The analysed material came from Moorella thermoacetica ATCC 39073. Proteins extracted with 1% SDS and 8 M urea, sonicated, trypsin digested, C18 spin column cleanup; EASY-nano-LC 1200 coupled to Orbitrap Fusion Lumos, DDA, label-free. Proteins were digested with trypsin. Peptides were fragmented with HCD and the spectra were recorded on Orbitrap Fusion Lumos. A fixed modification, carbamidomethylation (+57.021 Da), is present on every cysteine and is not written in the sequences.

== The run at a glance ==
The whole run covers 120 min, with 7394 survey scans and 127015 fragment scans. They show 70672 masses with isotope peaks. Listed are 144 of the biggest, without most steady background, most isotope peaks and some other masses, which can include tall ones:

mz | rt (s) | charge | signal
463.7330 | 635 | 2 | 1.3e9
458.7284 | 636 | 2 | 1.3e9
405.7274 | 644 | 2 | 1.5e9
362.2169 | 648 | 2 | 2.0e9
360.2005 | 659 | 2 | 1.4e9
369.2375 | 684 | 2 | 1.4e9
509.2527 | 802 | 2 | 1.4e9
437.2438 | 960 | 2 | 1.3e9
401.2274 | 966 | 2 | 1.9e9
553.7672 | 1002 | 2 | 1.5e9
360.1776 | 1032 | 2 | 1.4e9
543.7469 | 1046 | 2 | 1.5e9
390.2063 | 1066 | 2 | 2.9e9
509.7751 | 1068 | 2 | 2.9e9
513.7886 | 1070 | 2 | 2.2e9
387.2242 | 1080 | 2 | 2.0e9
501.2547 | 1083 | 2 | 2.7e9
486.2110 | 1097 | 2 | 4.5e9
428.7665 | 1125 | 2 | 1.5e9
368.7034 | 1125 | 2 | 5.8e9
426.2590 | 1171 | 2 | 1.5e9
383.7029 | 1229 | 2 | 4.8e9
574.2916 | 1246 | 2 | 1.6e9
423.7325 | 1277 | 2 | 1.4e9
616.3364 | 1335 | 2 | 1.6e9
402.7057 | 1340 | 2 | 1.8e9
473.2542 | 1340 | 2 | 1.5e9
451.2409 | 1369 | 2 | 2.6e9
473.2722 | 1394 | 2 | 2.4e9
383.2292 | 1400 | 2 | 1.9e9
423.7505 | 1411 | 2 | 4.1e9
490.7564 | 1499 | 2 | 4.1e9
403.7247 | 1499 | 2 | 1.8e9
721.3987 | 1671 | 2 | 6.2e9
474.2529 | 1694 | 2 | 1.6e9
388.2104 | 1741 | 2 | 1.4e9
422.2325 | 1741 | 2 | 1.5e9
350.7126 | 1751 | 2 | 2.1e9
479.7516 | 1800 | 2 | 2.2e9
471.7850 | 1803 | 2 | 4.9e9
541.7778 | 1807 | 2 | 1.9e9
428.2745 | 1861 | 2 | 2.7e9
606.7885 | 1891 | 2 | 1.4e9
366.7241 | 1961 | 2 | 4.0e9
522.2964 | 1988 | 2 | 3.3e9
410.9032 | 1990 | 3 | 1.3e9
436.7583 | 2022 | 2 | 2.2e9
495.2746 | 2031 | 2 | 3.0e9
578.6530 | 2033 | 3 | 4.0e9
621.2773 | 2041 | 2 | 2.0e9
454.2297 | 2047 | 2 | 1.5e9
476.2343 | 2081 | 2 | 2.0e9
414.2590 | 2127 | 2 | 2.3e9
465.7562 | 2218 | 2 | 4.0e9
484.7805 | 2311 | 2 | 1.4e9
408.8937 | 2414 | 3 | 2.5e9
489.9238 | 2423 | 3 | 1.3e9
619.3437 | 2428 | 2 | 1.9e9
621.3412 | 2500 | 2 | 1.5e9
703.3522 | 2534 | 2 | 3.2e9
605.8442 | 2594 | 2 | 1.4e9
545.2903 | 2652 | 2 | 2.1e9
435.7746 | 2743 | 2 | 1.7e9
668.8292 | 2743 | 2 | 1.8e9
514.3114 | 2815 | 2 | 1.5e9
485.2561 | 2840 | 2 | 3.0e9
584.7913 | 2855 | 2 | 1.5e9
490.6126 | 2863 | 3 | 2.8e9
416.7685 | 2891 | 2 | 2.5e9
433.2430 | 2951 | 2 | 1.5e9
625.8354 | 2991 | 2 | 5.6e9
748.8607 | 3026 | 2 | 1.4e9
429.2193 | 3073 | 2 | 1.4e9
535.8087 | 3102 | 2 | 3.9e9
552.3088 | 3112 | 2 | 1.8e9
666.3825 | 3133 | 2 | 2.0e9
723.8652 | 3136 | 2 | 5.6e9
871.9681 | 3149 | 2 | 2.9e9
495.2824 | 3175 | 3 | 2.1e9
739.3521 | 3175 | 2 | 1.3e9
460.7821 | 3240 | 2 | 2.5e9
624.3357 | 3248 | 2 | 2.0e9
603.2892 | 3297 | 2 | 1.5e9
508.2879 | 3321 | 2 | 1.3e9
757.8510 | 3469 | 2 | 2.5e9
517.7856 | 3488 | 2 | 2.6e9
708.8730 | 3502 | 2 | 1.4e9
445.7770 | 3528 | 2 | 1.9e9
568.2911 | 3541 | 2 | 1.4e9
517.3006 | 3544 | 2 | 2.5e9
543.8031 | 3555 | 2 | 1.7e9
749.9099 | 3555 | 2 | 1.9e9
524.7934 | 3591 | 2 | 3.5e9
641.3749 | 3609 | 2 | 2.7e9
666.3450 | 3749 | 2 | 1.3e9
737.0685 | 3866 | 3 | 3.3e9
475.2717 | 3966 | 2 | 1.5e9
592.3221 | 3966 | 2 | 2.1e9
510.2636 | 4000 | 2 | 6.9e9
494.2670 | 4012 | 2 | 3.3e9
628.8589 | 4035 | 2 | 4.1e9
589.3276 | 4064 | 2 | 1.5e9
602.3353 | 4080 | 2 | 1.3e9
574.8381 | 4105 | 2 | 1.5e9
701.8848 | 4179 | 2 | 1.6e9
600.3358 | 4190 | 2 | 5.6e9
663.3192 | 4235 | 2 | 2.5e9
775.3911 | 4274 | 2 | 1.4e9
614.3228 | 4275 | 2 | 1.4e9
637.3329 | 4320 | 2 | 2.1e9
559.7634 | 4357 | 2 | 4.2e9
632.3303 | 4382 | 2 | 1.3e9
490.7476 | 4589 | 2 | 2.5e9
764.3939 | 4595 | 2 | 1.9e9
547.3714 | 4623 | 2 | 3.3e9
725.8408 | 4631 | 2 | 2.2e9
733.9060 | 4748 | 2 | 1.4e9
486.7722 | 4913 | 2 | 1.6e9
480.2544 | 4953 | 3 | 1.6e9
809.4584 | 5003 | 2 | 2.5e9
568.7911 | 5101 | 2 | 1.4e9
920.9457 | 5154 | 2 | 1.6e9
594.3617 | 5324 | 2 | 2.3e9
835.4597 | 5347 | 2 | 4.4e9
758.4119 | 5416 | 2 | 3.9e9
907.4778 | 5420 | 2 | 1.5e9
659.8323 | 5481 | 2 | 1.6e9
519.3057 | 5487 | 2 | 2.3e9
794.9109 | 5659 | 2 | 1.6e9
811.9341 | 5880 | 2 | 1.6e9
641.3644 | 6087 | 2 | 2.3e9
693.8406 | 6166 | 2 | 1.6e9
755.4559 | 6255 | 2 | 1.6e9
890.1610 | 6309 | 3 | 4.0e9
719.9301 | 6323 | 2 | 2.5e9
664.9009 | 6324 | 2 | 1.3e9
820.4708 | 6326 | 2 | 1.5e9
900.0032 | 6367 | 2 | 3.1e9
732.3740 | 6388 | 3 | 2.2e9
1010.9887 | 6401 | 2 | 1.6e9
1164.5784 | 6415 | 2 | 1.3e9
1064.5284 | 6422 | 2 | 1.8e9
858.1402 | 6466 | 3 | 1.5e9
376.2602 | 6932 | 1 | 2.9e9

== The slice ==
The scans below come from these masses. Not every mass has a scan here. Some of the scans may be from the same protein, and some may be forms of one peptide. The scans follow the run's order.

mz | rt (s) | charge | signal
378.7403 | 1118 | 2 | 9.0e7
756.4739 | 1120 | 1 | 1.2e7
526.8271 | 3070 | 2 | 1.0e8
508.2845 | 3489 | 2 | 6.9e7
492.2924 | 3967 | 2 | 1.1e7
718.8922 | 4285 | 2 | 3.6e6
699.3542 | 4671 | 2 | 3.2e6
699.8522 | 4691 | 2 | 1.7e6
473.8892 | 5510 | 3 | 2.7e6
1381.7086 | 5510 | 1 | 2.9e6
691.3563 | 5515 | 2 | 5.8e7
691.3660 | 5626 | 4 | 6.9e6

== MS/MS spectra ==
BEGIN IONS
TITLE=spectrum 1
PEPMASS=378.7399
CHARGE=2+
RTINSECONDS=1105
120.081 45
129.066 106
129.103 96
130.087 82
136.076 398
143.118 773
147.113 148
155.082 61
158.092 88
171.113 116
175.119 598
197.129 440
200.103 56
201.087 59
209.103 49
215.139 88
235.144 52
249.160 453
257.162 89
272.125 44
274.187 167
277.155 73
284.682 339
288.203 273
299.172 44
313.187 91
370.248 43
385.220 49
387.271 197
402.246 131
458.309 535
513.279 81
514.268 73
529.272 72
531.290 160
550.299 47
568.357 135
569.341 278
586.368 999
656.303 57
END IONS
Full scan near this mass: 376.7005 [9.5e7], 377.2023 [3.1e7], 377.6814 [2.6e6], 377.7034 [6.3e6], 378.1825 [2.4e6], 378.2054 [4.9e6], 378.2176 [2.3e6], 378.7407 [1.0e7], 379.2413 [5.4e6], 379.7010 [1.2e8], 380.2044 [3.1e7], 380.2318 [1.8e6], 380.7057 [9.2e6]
Best hit: AVQALVR
How sure: 99%
What each peak is: 586.368 is y5; 143.118 is a2; 175.119 is y1; 458.309 is y4; 569.341 is y5-NH3; 387.271 is y3; 274.187 is y2; 171.113 is b2; 313.187 is internal QAL; 257.162 is y2-NH3; 158.092 is y1-NH3; 200.103 is internal QA; 299.172 is b3; 370.248 is y3-NH3

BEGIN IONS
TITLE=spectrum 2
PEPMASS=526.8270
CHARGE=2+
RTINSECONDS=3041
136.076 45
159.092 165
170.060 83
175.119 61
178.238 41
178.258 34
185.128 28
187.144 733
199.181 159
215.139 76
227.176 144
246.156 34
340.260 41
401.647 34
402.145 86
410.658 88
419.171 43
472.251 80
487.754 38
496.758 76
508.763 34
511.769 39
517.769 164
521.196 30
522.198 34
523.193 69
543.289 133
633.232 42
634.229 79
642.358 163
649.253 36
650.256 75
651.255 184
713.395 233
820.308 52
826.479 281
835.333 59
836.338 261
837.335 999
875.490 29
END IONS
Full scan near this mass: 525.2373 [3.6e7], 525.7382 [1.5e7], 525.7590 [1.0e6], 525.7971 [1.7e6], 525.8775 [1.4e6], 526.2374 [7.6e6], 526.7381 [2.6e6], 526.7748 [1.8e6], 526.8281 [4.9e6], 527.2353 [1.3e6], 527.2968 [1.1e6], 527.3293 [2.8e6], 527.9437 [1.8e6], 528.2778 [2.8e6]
Best hit: ILLAVAPEAR
How sure: 99%
What each peak is: 826.479 is y8; 713.395 is y7; 642.358 is y6; 199.181 is a2; 227.176 is b2; 543.289 is y5; 472.251 is y4; 175.119 is y1; 340.260 is b3; 246.156 is y2

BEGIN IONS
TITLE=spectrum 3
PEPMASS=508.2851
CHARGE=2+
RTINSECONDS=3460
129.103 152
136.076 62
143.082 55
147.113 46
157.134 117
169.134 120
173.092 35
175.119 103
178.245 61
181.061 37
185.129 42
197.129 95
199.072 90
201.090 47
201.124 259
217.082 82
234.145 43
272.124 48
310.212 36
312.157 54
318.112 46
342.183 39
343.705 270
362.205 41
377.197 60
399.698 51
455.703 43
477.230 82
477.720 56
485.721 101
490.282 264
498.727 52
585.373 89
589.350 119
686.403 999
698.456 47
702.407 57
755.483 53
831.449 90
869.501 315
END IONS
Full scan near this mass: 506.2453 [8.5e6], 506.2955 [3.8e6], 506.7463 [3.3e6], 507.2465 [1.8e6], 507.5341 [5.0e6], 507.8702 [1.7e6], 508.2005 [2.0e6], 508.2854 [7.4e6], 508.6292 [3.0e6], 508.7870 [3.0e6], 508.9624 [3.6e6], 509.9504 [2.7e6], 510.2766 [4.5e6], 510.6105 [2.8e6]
Best hit: ESIPVLMAR
How sure: 99%
What each peak is: 686.403 is y6; 343.705 is y6^2; 490.282 is y4; 201.124 is internal SI; 169.134 is internal PV-CO; 589.350 is y5; 175.119 is y1; 197.129 is internal PV; 199.072 is b2-H2O; 217.082 is b2; 377.197 is y3; 312.157 is b3-H2O; 310.212 is internal IPV

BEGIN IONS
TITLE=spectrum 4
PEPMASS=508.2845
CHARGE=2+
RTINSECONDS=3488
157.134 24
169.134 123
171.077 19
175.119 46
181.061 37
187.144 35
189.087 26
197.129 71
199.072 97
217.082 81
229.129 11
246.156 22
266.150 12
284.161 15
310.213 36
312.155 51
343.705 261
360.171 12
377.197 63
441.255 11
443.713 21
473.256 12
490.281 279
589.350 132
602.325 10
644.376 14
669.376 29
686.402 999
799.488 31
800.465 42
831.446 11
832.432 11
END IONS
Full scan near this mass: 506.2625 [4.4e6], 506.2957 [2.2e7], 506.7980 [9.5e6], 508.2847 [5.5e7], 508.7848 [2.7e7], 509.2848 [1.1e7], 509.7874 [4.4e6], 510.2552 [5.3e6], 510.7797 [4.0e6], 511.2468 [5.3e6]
The same precursor as scan 3 and at about the same time. The peaks in common include scan 3's b2, y1, y3, y4, y5, y6 and y6^2.
Best hit: ESIPVLMAR
How sure: 99%
What each peak is: 686.402 is y6; 490.281 is y4; 343.705 is y6^2; 589.350 is y5; 169.134 is internal PV-CO; 199.072 is b2-H2O; 217.082 is b2; 197.129 is internal PV; 377.197 is y3; 312.155 is b3-H2O; 175.119 is y1; 310.213 is internal IPV; 799.488 is y7; 669.376 is y6-NH3; 189.087 is a2; 246.156 is y2; 360.171 is y3-NH3; 473.256 is y4-NH3; 441.255 is internal PVLM; 229.129 is y2-NH3

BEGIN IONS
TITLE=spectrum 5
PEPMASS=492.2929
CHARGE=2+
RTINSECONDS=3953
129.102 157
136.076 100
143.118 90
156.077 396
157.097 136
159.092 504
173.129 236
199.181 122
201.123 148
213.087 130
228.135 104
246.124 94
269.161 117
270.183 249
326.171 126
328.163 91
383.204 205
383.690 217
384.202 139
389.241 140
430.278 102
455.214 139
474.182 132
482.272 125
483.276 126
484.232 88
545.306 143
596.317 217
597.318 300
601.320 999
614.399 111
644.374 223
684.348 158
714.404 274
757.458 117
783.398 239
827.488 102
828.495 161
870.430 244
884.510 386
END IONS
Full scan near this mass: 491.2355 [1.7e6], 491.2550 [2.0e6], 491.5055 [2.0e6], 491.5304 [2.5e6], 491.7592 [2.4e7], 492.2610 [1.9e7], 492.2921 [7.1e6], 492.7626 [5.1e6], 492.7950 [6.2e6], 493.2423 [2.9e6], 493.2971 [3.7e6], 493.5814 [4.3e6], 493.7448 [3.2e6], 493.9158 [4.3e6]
Best hit: VGLLPDIEK
How sure: 99%
What each peak is: 601.320 is y5; 884.510 is y8; 714.404 is y6; 270.183 is b3; 129.102 is a2; 389.241 is y3; 455.214 is internal PDIE; 157.097 is b2; 326.171 is internal LPD; 827.488 is y7

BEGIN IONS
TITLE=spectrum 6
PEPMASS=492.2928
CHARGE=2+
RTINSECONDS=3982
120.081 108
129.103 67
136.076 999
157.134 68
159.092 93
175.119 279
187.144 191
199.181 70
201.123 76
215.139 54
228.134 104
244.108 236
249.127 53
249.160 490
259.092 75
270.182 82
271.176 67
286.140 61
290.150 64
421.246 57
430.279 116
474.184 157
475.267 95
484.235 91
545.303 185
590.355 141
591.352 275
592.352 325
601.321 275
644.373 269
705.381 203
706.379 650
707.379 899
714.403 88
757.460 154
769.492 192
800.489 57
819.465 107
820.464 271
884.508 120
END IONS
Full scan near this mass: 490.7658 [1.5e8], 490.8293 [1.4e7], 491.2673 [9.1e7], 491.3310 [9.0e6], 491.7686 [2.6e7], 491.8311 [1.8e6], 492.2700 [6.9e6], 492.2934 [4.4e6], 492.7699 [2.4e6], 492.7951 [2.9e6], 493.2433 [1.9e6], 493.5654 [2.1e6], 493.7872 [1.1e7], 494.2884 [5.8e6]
Same precursor as scan 5 and at about the same time. The peaks in common include that scan's b3, y5, y6 and y8.
Best hit: VGLLPDIEK
How sure: 65%
What each peak is: 601.321 is y5; 884.508 is y8; 819.465 is b8-H2O; 714.403 is y6; 270.182 is b3; 129.103 is a2

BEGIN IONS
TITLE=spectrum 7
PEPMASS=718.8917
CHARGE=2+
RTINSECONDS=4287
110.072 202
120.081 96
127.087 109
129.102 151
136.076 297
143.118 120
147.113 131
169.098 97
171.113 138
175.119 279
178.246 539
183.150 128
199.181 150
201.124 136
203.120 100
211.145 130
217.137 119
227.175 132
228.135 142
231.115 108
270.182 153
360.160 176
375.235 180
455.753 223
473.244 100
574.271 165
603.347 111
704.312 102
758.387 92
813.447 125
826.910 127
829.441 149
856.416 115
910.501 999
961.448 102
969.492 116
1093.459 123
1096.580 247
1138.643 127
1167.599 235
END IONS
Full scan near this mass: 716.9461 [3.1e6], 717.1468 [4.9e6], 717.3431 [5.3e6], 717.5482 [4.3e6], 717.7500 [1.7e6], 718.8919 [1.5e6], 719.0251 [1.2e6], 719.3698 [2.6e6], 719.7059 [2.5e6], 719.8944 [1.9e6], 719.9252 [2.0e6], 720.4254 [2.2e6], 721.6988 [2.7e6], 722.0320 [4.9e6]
Best hit: GLVAGEPPALDLER
How sure: 90%
What each peak is: 910.501 is y8; 175.119 is y1; 1167.599 is y11; 455.753 is y8^2; 270.182 is b3; 228.135 is internal VAG; 171.113 is b2; 813.447 is y7; 143.118 is a2

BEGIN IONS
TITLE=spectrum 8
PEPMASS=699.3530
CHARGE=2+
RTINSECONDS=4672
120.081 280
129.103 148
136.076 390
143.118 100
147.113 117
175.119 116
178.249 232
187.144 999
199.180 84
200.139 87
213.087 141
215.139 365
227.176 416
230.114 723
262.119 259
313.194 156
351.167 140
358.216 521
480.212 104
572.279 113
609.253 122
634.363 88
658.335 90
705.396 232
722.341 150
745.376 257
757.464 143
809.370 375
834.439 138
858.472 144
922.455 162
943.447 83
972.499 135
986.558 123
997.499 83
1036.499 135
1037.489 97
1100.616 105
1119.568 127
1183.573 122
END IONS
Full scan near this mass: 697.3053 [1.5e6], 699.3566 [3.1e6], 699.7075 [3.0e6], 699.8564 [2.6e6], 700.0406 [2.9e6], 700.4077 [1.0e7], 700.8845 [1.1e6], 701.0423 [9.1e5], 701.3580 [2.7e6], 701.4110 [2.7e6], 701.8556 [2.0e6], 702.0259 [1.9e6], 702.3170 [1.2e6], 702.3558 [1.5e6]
Best hit: TLFNLSLEEM(ox)GK
How sure: 99%
What each peak is: 187.144 is a2; 809.370 is y7; 215.139 is b2; 120.081 is imm. F; 745.376 is y7-CH4SO; 922.455 is y8; 722.341 is y6; 129.103 is y1-H2O; 351.167 is y3; 1036.499 is y9; 972.499 is y9-CH4SO; 1119.568 is y10-CH4SO; 1183.573 is y10; 609.253 is y5; 147.113 is y1; 480.212 is y4
Likely also present: KPLLYAATGANYEAMTALAK (3+), giving 634.363 is y6; 705.396 is y7; 757.464 is b7; 834.439 is y8; 997.499 is y9; 1100.616 is b11

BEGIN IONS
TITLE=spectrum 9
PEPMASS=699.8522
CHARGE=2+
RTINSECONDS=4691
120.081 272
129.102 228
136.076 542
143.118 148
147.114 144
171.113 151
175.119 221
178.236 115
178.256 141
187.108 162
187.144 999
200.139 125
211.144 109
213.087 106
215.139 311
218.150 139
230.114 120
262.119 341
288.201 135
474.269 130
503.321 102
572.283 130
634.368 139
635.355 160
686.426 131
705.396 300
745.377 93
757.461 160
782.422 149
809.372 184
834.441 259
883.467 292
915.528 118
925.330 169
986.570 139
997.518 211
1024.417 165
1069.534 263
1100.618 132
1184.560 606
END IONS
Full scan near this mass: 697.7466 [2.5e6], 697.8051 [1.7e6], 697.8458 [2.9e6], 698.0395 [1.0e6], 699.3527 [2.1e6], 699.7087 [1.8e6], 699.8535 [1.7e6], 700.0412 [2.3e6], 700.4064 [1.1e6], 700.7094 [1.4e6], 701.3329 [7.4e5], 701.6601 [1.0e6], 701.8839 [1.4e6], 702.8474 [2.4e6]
Best hit: TLFN(deam)LSLEEM(ox)GK
How sure: 25%
Next best: TLFNLSLEEM(ox)GK with an M+1 precursor [15%]
Either deamidation, or the instrument picked a heavier isotope.
What each peak is (best match): 187.144 is a2; 1184.560 is y10; 215.139 is b2; 120.081 is imm. F; 129.102 is y1-H2O; 809.372 is y7; 187.108 is y2-NH3; 147.114 is y1; 745.377 is y7-CH4SO

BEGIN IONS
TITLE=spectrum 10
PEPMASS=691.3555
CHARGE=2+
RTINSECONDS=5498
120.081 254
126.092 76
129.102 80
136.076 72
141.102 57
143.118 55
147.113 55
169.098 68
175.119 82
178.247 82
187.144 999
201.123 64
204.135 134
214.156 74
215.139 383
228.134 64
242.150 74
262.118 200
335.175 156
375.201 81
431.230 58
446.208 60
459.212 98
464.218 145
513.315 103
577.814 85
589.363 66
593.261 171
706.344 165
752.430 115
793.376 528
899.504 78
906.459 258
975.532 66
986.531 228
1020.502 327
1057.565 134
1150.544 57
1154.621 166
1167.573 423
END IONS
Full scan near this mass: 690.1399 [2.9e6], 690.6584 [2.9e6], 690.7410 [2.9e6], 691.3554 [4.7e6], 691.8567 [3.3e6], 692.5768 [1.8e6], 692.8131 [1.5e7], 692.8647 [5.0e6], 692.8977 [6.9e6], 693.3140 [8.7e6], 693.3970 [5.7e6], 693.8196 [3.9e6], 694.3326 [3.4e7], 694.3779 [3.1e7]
Against scan 8, the neutral mass is about 15.99 Da lighter. Recurring here: scan 8's b2 and y1. Shifted by that mass: that scan's y3 to 335.175, y4 to 464.218, y5 to 593.261, y6 to 706.344, y7 to 793.376.
Best hit: TLFNLSLEEMGK
How sure: 99%
What each peak is: 187.144 is a2; 793.376 is y7; 1167.573 is y10; 215.139 is b2; 1020.502 is y9; 906.459 is y8; 120.081 is imm. F; 262.118 is internal FN; 593.261 is y5; 706.344 is y6; 335.175 is y3; 464.218 is y4; 204.135 is y2; 459.212 is internal SLEE; 375.201 is internal LFN; 129.102 is y1-H2O; 201.123 is internal LS; 446.208 is y4-H2O; 1150.544 is y10-NH3; 147.113 is y1
Likely also present: GGLPASFYTLVTR (2+), giving 175.119 is y1; 228.134 is b3; 589.363 is y5; 752.430 is y6; 899.504 is y7; 986.531 is y8; 1057.565 is y9; 1154.621 is y10

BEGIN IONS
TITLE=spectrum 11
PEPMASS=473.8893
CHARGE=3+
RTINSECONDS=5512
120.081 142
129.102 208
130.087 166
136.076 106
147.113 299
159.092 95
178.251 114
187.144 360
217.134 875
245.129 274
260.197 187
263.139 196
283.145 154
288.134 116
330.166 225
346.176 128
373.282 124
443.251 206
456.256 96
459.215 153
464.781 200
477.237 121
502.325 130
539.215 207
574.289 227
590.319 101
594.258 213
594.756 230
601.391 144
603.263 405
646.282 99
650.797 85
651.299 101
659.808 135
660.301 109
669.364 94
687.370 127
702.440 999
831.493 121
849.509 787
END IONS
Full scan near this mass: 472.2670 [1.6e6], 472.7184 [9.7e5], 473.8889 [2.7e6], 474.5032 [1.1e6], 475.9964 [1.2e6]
Best hit: TLFNLSLEEMGK + a calcium ion in place of two protons (+37.947 Da) (site open)
How sure: 40%
What each peak is: 603.263 is y10^2; 187.144 is a2; 147.113 is y1; 594.756 is y10-NH3^2; 594.258 is y10-H2O^2; 129.102 is y1-H2O; 130.087 is y1-NH3; 459.215 is b4-NH3; 120.081 is imm. F; 659.808 is y11^2; 651.299 is y11-NH3^2; 650.797 is y11-H2O^2

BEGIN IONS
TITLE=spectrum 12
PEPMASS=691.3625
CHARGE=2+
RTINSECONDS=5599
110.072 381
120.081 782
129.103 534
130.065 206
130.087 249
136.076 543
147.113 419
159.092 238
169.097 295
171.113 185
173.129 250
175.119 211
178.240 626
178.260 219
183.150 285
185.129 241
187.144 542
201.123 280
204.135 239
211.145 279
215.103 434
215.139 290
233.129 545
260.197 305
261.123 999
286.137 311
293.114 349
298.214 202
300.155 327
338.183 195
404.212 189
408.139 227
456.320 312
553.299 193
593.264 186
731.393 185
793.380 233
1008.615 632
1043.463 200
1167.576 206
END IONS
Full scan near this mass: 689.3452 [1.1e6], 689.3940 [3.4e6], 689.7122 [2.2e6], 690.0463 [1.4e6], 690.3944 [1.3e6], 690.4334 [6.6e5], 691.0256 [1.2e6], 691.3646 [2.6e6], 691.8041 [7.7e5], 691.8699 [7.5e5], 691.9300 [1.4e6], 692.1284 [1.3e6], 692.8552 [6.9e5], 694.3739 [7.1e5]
Same precursor as scan 10, but 2 min later. The peaks in common include that scan's b2, y1, y2, y5, y7 and y10.
Best hit: TLFNLSLEEMGK
How sure: 90%
What each peak is: 120.081 is imm. F; 187.144 is a2; 129.103 is y1-H2O; 147.113 is y1; 215.139 is b2; 130.087 is y1-NH3; 204.135 is y2; 793.380 is y7; 1167.576 is y10; 593.264 is y5

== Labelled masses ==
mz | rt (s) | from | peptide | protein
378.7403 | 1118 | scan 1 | AVQALVR | purL
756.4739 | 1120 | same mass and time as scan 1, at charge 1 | AVQALVR | purL
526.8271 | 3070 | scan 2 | ILLAVAPEAR | purL
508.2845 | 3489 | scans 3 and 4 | ESIPVLMAR | purL
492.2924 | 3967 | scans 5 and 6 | VGLLPDIEK | purL
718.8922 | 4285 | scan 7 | GLVAGEPPALDLER | purL
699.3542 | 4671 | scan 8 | TLFNLSLEEM(ox)GK | purL
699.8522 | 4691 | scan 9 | TLFN(deam)LSLEEM(ox)GK (only a guess) | purL, if the peptide is right
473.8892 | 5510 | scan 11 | TLFNLSLEEMGK + a calcium ion in place of two protons (+37.947 Da) (site open) (only a guess) | purL, if the peptide is right
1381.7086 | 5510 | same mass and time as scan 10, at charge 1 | TLFNLSLEEMGK | purL
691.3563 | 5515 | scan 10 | TLFNLSLEEMGK | purL
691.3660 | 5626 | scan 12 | TLFNLSLEEMGK | purL

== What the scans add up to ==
- Scans 1, 2, 3, 4, 5, 7, 8, 10 and 12: 6 peptides of Phosphoribosylformylglycinamidine synthase subunit PurL (purL, Q2RGU5). These scans cover residues 548-556, 590-603, 606-612, 668-677, 710-721 and 725-733 of its 733 residues. Scans 6, 9 and 11 may belong here too.